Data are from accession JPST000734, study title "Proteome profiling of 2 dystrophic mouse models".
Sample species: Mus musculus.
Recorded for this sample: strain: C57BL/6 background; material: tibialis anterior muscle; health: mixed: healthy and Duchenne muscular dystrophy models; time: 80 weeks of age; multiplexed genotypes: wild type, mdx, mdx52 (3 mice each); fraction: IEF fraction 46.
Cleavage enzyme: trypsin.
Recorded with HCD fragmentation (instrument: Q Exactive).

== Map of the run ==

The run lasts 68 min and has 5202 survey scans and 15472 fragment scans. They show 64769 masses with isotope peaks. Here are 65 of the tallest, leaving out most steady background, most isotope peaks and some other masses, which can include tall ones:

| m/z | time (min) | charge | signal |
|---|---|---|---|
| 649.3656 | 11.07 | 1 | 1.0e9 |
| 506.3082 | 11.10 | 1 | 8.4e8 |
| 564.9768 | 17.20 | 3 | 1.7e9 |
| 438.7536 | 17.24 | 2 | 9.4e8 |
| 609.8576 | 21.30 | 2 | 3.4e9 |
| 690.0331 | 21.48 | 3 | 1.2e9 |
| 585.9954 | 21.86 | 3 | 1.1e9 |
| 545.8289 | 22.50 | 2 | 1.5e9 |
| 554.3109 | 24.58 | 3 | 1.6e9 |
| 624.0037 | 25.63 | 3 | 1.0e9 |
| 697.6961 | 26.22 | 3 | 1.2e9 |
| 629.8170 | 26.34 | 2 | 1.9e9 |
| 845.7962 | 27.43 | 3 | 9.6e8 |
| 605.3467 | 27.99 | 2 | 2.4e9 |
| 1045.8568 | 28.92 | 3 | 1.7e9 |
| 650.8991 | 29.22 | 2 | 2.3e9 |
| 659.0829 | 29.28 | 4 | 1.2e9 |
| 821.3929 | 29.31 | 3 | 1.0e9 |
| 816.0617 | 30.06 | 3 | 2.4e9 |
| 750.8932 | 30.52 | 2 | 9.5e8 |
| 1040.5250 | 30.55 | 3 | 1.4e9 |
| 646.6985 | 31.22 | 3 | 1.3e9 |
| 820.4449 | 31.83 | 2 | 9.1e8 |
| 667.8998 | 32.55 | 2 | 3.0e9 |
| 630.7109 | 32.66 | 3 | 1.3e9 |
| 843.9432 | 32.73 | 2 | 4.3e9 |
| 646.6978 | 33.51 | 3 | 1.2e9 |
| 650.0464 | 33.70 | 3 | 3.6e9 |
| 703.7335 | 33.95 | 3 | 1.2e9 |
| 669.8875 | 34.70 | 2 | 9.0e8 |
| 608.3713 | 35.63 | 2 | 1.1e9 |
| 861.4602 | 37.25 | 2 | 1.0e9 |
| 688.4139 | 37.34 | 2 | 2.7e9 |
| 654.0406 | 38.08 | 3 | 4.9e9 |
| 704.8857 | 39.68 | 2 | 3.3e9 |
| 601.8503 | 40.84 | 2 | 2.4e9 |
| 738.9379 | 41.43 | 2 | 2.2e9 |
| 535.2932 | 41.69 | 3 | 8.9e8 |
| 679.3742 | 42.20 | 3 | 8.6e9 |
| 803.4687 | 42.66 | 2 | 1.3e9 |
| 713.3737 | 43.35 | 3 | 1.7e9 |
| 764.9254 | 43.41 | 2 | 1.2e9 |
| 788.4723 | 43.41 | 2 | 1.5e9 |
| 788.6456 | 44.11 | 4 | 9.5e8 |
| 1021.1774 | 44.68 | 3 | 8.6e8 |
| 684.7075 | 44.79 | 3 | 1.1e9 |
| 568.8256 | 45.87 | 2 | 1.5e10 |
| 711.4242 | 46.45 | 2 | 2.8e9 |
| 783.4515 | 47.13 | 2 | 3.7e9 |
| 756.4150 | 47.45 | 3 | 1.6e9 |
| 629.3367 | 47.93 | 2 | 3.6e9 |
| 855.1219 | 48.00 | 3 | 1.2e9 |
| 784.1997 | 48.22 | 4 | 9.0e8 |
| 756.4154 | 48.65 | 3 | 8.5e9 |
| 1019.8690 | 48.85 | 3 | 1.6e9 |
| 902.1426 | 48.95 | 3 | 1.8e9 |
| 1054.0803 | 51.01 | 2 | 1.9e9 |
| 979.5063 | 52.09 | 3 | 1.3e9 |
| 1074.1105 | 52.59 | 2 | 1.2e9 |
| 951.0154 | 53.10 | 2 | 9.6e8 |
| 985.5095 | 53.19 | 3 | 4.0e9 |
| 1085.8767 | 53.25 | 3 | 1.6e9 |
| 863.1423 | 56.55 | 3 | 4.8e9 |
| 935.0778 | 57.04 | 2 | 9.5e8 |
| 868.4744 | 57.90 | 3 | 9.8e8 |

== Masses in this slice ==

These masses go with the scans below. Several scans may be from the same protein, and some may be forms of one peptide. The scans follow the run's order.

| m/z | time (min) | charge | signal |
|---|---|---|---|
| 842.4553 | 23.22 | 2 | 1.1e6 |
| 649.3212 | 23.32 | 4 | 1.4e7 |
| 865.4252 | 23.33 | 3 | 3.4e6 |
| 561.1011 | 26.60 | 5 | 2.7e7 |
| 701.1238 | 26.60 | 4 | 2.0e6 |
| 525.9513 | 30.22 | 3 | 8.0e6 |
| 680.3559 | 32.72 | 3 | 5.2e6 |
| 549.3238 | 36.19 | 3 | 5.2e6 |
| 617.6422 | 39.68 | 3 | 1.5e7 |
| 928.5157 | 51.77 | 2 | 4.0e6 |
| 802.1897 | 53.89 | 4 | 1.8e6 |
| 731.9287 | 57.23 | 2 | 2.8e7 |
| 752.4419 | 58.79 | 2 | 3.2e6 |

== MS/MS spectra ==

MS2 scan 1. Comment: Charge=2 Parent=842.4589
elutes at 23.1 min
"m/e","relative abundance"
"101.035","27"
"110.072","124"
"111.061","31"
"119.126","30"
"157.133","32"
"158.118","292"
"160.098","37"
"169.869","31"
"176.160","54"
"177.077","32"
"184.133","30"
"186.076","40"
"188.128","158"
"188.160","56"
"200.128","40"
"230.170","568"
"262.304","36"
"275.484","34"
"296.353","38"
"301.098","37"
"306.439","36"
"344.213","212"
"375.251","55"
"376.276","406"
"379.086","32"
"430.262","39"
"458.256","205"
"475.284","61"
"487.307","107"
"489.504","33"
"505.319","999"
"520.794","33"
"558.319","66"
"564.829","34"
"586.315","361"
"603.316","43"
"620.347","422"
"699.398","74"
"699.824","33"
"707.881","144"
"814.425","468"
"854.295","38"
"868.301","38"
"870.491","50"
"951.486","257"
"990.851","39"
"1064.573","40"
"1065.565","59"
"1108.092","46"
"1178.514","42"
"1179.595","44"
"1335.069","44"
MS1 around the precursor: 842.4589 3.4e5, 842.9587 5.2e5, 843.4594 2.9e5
Peaks accounted for:
y(1) 376.276
y(2) 505.319
y(3) 620.347
y(5) 870.491
b(1) 344.213
b(2) 458.256
b(3) 586.315
b(4) 699.398
b(5) 814.425
b(6) 951.486
b(7) 1064.573
b(8) 1179.595
y(2)-H2O 487.307
y(3)-NH3 603.316
a(2) 430.262
a(3) 558.319
imm. H 110.072
intact tag 230.170
ID: [+229.1629]-NNQIDHIDEK[+229.1629]
Match confidence: high
Protein: Lumican (Lum, P51885)

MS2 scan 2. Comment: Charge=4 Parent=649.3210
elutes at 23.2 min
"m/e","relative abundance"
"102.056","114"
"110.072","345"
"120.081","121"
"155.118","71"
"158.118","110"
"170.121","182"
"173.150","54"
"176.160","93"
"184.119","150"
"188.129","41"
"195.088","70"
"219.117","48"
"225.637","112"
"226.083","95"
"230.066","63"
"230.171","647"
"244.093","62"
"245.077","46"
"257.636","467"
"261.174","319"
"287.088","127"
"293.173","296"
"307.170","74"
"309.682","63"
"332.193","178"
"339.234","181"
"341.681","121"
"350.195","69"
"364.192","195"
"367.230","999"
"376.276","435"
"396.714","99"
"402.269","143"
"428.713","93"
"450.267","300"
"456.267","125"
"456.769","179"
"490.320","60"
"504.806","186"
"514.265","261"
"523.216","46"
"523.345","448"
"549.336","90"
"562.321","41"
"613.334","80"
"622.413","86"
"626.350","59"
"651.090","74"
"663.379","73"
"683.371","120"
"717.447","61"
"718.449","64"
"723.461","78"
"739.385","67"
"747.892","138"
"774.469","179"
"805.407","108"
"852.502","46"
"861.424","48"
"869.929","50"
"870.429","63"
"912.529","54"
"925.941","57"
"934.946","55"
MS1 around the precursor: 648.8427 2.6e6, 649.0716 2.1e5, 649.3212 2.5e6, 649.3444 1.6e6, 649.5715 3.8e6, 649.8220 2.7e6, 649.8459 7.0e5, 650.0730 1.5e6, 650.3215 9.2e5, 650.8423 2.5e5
Peaks accounted for:
y(1) 376.276
y(2) 523.345
y(3) 622.413
y(4) 723.461
y(5) 852.502
y(6)^2+ 504.806
y(7)^2+ 562.321
y(8)^2+ 626.350
y(9)^2+ 683.371
y(10)^2+ 747.892
y(11)^2+ 805.407
y(12)^2+ 869.929
b(1) 367.230
b(1)^2+ 184.119
b(2) 514.265
b(2)^2+ 257.636
b(3) 613.334
b(3)^2+ 307.170
b(4)^2+ 364.192
b(5)^2+ 428.713
y(10)-NH3^2+ 739.385
y(13)-NH3^2+ 925.941
b(2)-CH4SO 450.267
b(3)-CH4SO 549.336
b(4)-CH4SO 663.379
a(1) 339.234
internal NE-H2O 226.083
internal NE 244.093
internal ED 245.077
imm. E 102.056
imm. H 110.072
imm. F 120.081
intact tag 230.171
y(12)^2+ 13C 870.429
ID: [+229.1629]-HM[+15.9949]VNEEDENQDRETVFK[+229.1629]
Match confidence: high
Protein: Nexilin (Nexn, Q7TPW1)

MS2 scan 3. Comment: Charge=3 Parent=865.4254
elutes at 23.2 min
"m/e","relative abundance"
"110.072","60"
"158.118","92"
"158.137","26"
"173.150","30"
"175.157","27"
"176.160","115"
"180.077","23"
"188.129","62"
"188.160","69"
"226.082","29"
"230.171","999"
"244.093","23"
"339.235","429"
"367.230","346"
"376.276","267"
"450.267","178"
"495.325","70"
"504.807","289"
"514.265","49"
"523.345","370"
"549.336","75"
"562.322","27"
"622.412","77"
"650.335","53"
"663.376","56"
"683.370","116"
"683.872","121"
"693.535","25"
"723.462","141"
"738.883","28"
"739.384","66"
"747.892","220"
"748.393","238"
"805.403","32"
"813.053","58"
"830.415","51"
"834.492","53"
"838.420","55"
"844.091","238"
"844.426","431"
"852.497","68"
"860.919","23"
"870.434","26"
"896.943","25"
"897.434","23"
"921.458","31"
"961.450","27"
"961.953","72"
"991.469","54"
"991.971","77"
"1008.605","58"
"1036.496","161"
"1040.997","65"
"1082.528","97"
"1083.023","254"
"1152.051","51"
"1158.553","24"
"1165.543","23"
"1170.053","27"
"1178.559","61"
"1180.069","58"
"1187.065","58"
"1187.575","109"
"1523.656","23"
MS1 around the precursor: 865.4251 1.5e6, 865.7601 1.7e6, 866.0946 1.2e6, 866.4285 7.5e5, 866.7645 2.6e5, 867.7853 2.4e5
The same neutral mass as scan 2, at another charge and at about the same time. The peaks in common include that scan's y(3), y(4), y(5), y(6)^2+, y(7)^2+, y(9)^2+, y(10)^2+ and y(11)^2+.
Peaks accounted for:
y(1) 376.276
y(2) 523.345
y(3) 622.412
y(4) 723.462
y(5) 852.497
y(6) 1008.605
y(6)^2+ 504.807
y(7)^2+ 562.322
y(9)^2+ 683.370
y(10)^2+ 747.892
y(11)^2+ 805.403
y(14)^2+ 991.469
y(15)^2+ 1040.997
b(1) 367.230
b(2) 514.265
y(5)-H2O 834.492
y(10)-H2O^2+ 738.883
y(10)-NH3^2+ 739.384
y(12)-H2O^2+ 860.919
b(2)-CH4SO 450.267
b(3)-CH4SO 549.336
b(4)-CH4SO 663.376
b(6)-CH4SO 921.458
b(7)-CH4SO 1036.496
a(1) 339.235
p-CH4SO^3+ 844.091
internal NE-H2O 226.082
internal NE 244.093
imm. H 110.072
intact tag 230.171
y(9)^2+ 13C 683.872
y(10)^2+ 13C 748.393
p-CH4SO^3+ 13C 844.426
y(14)^2+ 13C 991.971
ID: [+229.1629]-HM[+15.9949]VNEEDENQDRETVFK[+229.1629]
Match confidence: high
Protein: Nexilin (Nexn, Q7TPW1)

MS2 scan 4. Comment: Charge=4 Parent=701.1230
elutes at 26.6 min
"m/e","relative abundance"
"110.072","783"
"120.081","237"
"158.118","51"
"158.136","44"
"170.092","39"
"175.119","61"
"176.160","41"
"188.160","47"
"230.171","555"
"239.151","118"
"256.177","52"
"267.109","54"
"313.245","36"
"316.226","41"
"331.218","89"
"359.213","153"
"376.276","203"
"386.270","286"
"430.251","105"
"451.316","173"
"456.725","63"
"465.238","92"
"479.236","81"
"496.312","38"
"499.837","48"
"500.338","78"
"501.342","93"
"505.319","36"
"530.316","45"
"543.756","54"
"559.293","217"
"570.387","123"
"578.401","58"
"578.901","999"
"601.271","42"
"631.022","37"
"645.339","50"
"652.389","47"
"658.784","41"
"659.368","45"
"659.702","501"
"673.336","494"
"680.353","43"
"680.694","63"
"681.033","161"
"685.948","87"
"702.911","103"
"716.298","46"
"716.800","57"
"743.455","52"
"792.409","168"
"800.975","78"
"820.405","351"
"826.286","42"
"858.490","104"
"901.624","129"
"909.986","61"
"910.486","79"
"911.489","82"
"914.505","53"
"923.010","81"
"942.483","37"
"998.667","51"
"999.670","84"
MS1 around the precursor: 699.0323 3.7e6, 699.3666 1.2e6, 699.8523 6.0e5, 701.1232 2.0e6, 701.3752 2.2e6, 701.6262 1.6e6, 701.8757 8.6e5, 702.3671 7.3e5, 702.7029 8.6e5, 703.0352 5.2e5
Peaks accounted for:
y(1) 376.276
y(4) 901.624
y(4)^2+ 451.316
y(6)^2+ 578.901
y(6)^3+ 386.270
y(8)^2+ 685.948
y(9)^2+ 743.455
y(10)^2+ 800.975
y(11)^2+ 858.490
y(12)^2+ 923.010
b(1) 359.213
b(2) 430.251
b(3) 559.293
b(4) 673.336
b(5) 820.405
b(6)^2+ 479.236
b(7)^2+ 543.756
b(8)^2+ 601.271
b(9)^2+ 658.784
b(10)^2+ 716.298
y(6)-NH3^2+ 570.387
y(12)-NH3^2+ 914.505
a(1) 331.218
a(4) 645.339
a(5) 792.409
internal VR 256.177
internal HE 267.109
imm. H 110.072
imm. F 120.081
intact tag 230.171
b(10)^2+ 13C 716.800
ID: [+229.1629]-EAENFHEDDDVDVRPAK[+229.1629]K[+229.1629]
Match confidence: high
Protein: Nexilin (Nexn, Q7TPW1)

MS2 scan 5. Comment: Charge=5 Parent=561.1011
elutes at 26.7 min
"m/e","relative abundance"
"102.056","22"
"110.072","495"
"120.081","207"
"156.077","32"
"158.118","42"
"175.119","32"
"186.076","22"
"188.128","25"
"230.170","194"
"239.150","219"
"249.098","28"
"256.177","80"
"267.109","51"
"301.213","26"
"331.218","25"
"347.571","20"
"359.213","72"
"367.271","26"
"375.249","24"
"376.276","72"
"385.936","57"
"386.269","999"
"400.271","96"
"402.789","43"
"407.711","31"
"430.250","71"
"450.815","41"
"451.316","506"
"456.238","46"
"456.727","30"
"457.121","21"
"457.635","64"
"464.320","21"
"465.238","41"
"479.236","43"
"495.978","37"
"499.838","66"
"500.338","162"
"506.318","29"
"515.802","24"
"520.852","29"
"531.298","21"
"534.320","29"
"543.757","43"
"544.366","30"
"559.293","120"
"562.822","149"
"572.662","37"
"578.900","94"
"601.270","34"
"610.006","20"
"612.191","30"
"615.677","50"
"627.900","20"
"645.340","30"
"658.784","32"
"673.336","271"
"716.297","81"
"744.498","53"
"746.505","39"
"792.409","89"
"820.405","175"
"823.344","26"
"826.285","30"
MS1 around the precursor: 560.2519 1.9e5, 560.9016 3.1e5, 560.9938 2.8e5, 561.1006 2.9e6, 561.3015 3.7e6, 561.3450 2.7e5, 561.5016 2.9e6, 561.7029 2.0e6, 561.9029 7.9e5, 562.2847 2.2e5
Same neutral mass as scan 4, at another charge and at about the same time. The peaks in common include that scan's b(7)^2+, b(8)^2+, b(9)^2+, b(10)^2+, y(1), y(4)^2+, y(6)^2+ and y(6)^3+.
Peaks accounted for:
y(1) 376.276
y(2)^2+ 367.271
y(3)^2+ 402.789
y(4)^2+ 451.316
y(4)^3+ 301.213
y(6)^2+ 578.900
y(6)^3+ 386.269
y(8)^3+ 457.635
y(9)^3+ 495.978
y(10)^3+ 534.320
y(11)^3+ 572.662
y(12)^3+ 615.677
b(1) 359.213
b(2) 430.250
b(3) 559.293
b(4) 673.336
b(5) 820.405
b(6)^2+ 479.236
b(7)^2+ 543.757
b(8)^2+ 601.270
b(9)^2+ 658.784
b(10)^2+ 716.297
b(12)^2+ 823.344
y(5)-NH3^2+ 520.852
y(7)-NH3^2+ 627.900
a(1) 331.218
a(3) 531.298
a(4) 645.340
a(5) 792.409
internal HE-H2O 249.098
internal VR 256.177
internal HE 267.109
imm. E 102.056
imm. H 110.072
imm. F 120.081
intact tag 230.170
ID: [+229.1629]-EAENFHEDDDVDVRPAK[+229.1629]K[+229.1629]
Match confidence: high
Protein: Nexilin (Nexn, Q7TPW1)

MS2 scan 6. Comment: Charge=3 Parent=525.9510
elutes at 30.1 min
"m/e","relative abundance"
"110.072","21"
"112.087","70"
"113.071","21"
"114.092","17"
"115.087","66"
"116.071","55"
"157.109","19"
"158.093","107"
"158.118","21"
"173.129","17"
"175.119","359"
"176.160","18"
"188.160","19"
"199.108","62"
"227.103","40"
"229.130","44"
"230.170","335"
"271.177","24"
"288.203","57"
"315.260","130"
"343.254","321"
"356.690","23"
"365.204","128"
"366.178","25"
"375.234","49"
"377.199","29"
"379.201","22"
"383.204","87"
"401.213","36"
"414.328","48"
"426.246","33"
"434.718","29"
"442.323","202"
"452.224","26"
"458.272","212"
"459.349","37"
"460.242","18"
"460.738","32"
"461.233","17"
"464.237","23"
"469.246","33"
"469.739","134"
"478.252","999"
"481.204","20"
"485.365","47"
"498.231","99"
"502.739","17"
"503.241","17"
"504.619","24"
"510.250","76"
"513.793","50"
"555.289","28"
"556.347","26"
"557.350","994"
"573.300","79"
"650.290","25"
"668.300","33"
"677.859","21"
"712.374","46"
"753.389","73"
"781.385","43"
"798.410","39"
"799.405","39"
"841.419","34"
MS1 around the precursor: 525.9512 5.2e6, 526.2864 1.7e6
Peaks accounted for:
y(1) 175.119
y(2) 288.203
y(3) 375.234
y(8)^2+ 510.250
b(1) 343.254
b(2) 442.323
b(3) 557.350
y(1)-H2O 157.109
y(1)-NH3 158.093
y(2)-NH3 271.177
y(4)-CH4SO 458.272
y(5)-CH4SO 573.300
y(8)-CH4SO^2+ 478.252
a(1) 315.260
a(2) 414.328
p-CH4SO^3+ 504.619
internal PE-CO 199.108
internal PE 227.103
internal PER 383.204
internal DPER 498.231
imm. R-NH3 112.087
intact tag 230.170
ID: [+229.1629]-LVDPERDM[+15.9949]SLR
Match confidence: high
Protein: Caprin-1 (Caprin1, Q60865)

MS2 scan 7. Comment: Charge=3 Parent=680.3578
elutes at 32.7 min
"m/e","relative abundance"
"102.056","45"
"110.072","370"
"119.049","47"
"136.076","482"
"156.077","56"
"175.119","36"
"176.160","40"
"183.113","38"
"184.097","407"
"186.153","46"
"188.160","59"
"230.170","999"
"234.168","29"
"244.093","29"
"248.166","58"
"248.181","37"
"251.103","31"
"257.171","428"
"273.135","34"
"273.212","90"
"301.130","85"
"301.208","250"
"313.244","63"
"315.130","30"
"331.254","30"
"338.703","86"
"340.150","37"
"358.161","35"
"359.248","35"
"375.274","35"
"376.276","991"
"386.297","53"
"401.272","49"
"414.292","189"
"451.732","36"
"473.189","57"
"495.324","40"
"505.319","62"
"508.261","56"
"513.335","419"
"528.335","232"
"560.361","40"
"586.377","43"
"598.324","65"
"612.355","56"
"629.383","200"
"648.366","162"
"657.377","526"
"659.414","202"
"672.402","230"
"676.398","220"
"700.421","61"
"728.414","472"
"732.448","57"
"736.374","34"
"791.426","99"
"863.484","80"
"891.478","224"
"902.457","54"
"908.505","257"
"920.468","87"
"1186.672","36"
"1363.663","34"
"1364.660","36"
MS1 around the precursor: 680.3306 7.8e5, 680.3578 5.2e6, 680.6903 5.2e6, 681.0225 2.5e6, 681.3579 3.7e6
Peaks accounted for:
y(1) 376.276
y(2) 513.335
y(2)^2+ 257.171
y(3) 676.398
y(3)^2+ 338.703
y(4) 791.426
y(5) 920.468
b(1) 301.208
b(2) 414.292
b(3) 528.335
b(4) 657.377
b(5) 728.414
b(6) 891.478
b(9) 1363.663
y(1)-NH3 359.248
y(2)-H2O 495.324
y(5)-H2O 902.457
y(5)-H2O^2+ 451.732
y(8)-H2O 1364.660
a(1) 273.212
a(2) 386.297
a(4) 629.383
a(5) 700.421
a(6) 863.484
internal NE 244.093
internal YH-CO 273.135
internal YH 301.130
internal NEA 315.130
internal K[+100.0160]E-H2O 340.150
internal K[+100.0160]E 358.161
internal K[+100.0160]ED 473.189
imm. E 102.056
imm. H 110.072
imm. Y 136.076
intact tag 230.170
ID: [+229.1629]-AINEAYK[+100.0160]EDYHK[+229.1629]
Match confidence: fairly high
Protein: Annexin A6 (Anxa6, P14824)

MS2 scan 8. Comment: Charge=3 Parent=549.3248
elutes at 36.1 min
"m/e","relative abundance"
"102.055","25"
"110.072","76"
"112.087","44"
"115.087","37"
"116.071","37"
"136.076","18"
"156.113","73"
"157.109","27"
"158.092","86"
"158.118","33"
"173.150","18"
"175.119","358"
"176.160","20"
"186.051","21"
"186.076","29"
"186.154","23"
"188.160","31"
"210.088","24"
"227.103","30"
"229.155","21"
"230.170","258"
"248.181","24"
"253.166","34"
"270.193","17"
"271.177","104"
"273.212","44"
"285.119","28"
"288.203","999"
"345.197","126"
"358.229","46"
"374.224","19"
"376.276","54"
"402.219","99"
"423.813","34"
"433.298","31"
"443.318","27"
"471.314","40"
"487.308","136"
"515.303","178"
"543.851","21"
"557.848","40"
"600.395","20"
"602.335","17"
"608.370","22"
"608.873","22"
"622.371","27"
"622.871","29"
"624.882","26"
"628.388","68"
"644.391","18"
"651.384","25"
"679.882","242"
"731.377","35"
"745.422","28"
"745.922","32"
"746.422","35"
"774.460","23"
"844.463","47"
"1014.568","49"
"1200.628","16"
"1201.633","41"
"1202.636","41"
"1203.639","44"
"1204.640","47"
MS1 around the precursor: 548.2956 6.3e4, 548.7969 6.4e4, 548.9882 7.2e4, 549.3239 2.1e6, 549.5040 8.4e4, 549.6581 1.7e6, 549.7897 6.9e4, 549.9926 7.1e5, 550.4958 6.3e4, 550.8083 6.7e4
Peaks accounted for: none made
ID: none found

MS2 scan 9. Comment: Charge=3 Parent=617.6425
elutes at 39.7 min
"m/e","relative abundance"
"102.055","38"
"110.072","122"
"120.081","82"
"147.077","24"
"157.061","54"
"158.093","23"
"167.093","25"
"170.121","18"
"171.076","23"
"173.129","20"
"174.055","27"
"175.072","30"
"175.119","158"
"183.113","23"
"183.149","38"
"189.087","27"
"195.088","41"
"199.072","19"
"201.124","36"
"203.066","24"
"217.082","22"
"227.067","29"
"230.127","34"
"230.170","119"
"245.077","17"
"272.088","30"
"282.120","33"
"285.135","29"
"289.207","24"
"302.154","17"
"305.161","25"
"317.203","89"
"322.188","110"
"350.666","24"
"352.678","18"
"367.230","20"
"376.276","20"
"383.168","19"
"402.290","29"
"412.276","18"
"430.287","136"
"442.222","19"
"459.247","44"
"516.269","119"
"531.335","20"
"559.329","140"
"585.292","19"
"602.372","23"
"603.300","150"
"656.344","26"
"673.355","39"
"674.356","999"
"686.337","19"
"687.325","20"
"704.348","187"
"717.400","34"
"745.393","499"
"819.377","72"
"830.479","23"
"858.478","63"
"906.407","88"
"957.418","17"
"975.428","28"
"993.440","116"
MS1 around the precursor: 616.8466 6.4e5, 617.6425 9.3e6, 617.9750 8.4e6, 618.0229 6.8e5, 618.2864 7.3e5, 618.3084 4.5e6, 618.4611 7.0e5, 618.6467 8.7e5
Peaks accounted for:
y(1) 175.119
y(2) 322.188
y(3) 459.247
y(3)^2+ 230.127
y(4) 516.269
y(5) 603.300
y(5)^2+ 302.154
y(6) 704.348
y(6)^2+ 352.678
y(7) 819.377
y(8) 906.407
y(9) 993.440
b(1) 317.203
b(2) 430.287
b(3) 559.329
b(4) 674.356
b(5) 745.393
b(6) 858.478
y(1)-NH3 158.093
y(2)-NH3 305.161
y(3)-NH3 442.222
y(5)-H2O 585.292
y(6)-H2O 686.337
y(6)-NH3 687.325
y(9)-H2O 975.428
b(2)-H2O 412.276
b(4)-H2O 656.344
a(1) 289.207
a(2) 402.290
a(3) 531.335
a(5) 717.400
a(6) 830.479
internal SS-CO 147.077
internal SS-H2O 157.061
internal GH-CO 167.093
internal TS-H2O 171.076
internal LS-CO 173.129
internal SS 175.072
internal LS-H2O 183.113
internal TS 189.087
internal GH 195.088
internal DT-H2O 199.072
internal LS 201.124
internal SD 203.066
internal DT 217.082
internal ED-H2O 227.067
internal ED 245.077
internal SGH 282.120
internal HF 285.135
internal TSGH 383.168
imm. E 102.055
imm. H 110.072
imm. F 120.081
intact tag 230.170
ID: [+229.1629]-SLEDALSSDTSGHFR
Match confidence: high
Protein: Annexin A6 (Anxa6, P14824)

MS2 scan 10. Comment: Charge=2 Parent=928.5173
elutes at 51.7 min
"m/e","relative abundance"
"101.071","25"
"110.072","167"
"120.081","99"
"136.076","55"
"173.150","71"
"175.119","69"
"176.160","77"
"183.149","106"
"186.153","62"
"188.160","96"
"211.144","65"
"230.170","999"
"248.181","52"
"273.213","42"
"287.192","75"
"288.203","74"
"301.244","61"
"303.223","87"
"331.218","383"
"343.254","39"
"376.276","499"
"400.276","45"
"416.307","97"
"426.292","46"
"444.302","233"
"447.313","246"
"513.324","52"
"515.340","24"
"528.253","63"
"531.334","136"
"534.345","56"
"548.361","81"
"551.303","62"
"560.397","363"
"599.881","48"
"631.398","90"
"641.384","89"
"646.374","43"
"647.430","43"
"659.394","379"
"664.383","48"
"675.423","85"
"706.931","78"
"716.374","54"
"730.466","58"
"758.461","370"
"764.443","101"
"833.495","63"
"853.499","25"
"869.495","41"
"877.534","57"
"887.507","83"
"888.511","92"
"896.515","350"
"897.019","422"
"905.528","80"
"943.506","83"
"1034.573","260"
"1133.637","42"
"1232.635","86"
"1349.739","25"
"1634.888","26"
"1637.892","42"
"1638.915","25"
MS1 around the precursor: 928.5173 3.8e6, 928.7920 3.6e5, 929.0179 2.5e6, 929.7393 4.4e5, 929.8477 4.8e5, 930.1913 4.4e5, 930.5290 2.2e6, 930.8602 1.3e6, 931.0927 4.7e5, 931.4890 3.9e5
Peaks accounted for:
y(1) 376.276
y(2) 447.313
y(3) 560.397
y(4) 675.423
b(1) 331.218
b(2) 444.302
b(3) 531.334
b(4) 659.394
b(5) 758.461
b(6) 905.528
b(7) 1034.573
y(6)-CH4SO 887.507
y(8)-CH4SO 1133.637
b(2)-H2O 426.292
b(3)-H2O 513.324
b(4)-H2O 641.384
b(6)-NH3 888.511
b(9)-CH4SO 1232.635
a(1) 303.223
a(2) 416.307
a(4) 631.398
a(5) 730.466
a(6) 877.534
p-CH4SO^2+ 896.515
imm. Q 101.071
imm. F 120.081
intact tag 230.170
p-CH4SO^2+ 13C 897.019
ID: [+229.1629]-TISQVFEM[+15.9949]DIAK[+229.1629]
Match confidence: high
Protein: TBC1 domain family member 1 (Tbc1d1, Q60949)

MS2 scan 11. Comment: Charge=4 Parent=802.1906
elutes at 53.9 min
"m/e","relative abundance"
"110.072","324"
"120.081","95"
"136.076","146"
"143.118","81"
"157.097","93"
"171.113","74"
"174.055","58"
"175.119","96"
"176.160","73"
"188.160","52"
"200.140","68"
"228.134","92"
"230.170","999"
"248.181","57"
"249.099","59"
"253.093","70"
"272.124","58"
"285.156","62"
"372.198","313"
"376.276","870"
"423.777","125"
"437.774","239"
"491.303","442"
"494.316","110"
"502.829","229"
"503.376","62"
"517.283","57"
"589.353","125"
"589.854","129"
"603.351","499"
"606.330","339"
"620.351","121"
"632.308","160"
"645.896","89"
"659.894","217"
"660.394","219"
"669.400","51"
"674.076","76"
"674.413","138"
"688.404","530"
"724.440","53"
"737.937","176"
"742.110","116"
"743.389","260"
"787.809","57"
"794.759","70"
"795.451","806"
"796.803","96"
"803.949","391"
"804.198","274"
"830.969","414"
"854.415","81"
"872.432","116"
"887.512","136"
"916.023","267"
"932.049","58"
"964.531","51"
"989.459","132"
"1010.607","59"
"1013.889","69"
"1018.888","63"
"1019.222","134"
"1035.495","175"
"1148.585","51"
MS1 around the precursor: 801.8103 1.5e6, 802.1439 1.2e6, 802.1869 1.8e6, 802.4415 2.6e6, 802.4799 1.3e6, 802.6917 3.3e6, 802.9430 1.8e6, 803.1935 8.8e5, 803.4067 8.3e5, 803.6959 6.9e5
Peaks accounted for:
y(1) 376.276
y(2) 491.303
y(3) 606.330
y(4) 743.389
y(4)^2+ 372.198
y(5) 872.432
y(6) 1035.495
y(7) 1148.585
b(4)^2+ 437.774
b(5)^2+ 494.316
b(6)^2+ 603.351
b(7)^2+ 659.894
b(8)^2+ 688.404
b(9)^2+ 737.937
b(10)^2+ 795.451
b(11)^2+ 830.969
b(12)^2+ 887.512
b(13)^2+ 916.023
y(5)-H2O 854.415
internal LG-CO 143.118
internal GV 157.097
internal LG 171.113
internal LN-CO 200.140
internal LN 228.134
internal HD 253.093
internal GVD 272.124
internal GLN 285.156
imm. H 110.072
imm. Y 136.076
intact tag 230.170
b(7)^2+ 13C 660.394
ID: [+229.1629]-K[+229.1629]GTELW[+31.9898]LGVDALGLNIYEHDDK[+229.1629]
Match confidence: fairly high
Protein: Radixin (Rdx, P26043)

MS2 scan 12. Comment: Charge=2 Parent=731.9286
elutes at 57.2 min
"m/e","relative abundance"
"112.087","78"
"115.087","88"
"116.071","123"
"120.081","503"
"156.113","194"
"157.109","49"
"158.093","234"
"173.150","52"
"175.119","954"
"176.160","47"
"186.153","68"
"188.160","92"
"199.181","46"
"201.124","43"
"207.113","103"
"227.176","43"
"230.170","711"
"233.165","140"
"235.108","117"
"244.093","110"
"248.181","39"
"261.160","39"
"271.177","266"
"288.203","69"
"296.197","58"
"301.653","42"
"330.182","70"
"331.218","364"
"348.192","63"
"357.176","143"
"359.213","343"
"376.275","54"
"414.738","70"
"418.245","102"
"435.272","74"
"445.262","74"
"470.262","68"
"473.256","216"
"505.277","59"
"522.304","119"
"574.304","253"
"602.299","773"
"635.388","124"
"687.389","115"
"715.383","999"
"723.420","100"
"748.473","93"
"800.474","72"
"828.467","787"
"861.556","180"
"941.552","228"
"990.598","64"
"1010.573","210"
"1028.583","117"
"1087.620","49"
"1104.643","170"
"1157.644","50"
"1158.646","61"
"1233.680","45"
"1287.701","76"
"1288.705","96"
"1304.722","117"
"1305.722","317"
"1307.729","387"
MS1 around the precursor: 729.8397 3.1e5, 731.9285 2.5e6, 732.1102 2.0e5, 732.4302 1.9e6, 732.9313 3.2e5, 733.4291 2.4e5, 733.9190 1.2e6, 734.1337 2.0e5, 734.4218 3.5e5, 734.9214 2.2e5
Peaks accounted for:
y(1) 175.119
y(2) 288.203
y(3) 435.272
y(4) 522.304
y(5) 635.388
y(6) 748.473
y(7) 861.556
y(8) 990.598
y(9) 1104.643
b(1) 359.213
b(2) 473.256
b(3) 602.299
b(4) 715.383
b(5) 828.467
b(6) 941.552
b(7) 1028.583
y(1)-H2O 157.109
y(1)-NH3 158.093
y(2)-NH3 271.177
y(3)-NH3 418.245
y(4)-NH3 505.277
y(9)-NH3 1087.620
b(7)-H2O 1010.573
b(8)-H2O 1157.644
a(1) 331.218
a(2) 445.262
a(3) 574.304
a(4) 687.389
a(5) 800.474
p-NH3^2+ 723.420
internal LI-CO 199.181
internal IS 201.124
internal SF-CO 207.113
internal LI 227.176
internal FL-CO 233.165
internal SF 235.108
internal NE 244.093
internal FL 261.160
internal ISF-H2O 330.182
internal ISF 348.192
internal NEL 357.176
internal NELI 470.262
imm. R-NH3 112.087
imm. F 120.081
intact tag 230.170
b(8)-H2O 13C 1158.646
ID: [+229.1629]-ENELIISFLR
Match confidence: high
Protein: TBC1 domain family member 1 (Tbc1d1, Q60949)

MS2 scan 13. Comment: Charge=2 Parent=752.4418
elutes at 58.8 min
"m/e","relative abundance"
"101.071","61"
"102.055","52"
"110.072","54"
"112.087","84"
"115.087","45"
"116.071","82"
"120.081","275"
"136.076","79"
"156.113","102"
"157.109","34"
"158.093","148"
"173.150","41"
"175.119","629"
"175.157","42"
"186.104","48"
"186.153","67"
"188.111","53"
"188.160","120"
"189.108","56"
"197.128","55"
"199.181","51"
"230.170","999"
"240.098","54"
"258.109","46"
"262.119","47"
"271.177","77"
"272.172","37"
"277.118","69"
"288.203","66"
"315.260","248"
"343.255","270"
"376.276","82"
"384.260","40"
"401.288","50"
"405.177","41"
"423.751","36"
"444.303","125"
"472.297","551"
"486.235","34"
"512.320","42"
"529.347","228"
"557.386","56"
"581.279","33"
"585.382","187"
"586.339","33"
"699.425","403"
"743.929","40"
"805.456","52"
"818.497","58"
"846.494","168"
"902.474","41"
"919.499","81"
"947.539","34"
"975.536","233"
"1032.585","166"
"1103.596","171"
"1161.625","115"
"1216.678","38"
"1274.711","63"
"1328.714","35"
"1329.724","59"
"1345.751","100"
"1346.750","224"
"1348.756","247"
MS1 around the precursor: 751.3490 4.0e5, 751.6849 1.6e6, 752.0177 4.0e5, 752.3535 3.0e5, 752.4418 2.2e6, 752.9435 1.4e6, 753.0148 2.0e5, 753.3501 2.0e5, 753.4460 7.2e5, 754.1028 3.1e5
Peaks accounted for:
y(1) 175.119
y(2) 288.203
y(3) 401.288
y(4) 529.347
y(6) 805.456
y(7) 919.499
y(8) 1032.585
y(9) 1161.625
b(1) 343.255
b(2) 472.297
b(3) 585.382
b(4) 699.425
b(5) 846.494
b(6) 975.536
b(7) 1103.596
b(8) 1216.678
y(1)-H2O 157.109
y(1)-NH3 158.093
y(2)-NH3 271.177
y(3)-NH3 384.260
y(4)-NH3 512.320
y(7)-NH3 902.474
a(1) 315.260
a(2) 444.303
a(3) 557.386
a(5) 818.497
a(6) 947.539
p-NH3^2+ 743.929
internal EQ-H2O 240.098
internal EQ 258.109
internal NF 262.119
internal FE 277.118
internal FEQ 405.177
imm. Q 101.071
imm. E 102.055
imm. R-NH3 112.087
imm. F 120.081
intact tag 230.170
ID: [+229.1629]-LEINFEQLLR
Match confidence: high
Protein: Nexilin (Nexn, Q7TPW1)

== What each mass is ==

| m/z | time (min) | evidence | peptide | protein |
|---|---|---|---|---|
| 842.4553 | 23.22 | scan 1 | [+229.1629]-NNQIDHIDEK[+229.1629] | Lum |
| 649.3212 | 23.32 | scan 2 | [+229.1629]-HM[+15.9949]VNEEDENQDRETVFK[+229.1629] | Nexn |
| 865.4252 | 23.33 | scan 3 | [+229.1629]-HM[+15.9949]VNEEDENQDRETVFK[+229.1629] | Nexn |
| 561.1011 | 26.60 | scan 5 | [+229.1629]-EAENFHEDDDVDVRPAK[+229.1629]K[+229.1629] | Nexn |
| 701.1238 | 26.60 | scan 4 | [+229.1629]-EAENFHEDDDVDVRPAK[+229.1629]K[+229.1629] | Nexn |
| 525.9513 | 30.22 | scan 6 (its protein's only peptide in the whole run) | [+229.1629]-LVDPERDM[+15.9949]SLR | Caprin1 (rests on one peptide) |
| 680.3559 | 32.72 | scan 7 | [+229.1629]-AINEAYK[+100.0160]EDYHK[+229.1629] | Anxa6 |
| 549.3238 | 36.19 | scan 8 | unlabelled | - |
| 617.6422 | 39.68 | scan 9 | [+229.1629]-SLEDALSSDTSGHFR | Anxa6 |
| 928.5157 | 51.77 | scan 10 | [+229.1629]-TISQVFEM[+15.9949]DIAK[+229.1629] | Tbc1d1 |
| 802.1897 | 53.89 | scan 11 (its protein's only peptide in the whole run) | [+229.1629]-K[+229.1629]GTELW[+31.9898]LGVDALGLNIYEHDDK[+229.1629] | Rdx (rests on one peptide) |
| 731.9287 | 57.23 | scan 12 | [+229.1629]-ENELIISFLR | Tbc1d1 |
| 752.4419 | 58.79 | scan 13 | [+229.1629]-LEINFEQLLR | Nexn |

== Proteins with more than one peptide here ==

- Scans 2, 3, 4, 5 and 13: 3 peptides of Nexilin (Nexn, Q7TPW1). These scans cover residues 218-234, 305-314 and 416-433 of its 607 residues.
- Scans 7 and 9: 2 peptides of Annexin A6 (Anxa6, P14824). These scans cover residues 472-498 of its 673 residues.
- Scans 10 and 12: 2 peptides of TBC1 domain family member 1 (Tbc1d1, Q60949). These scans cover residues 438-447 and 1128-1139 of its 1255 residues.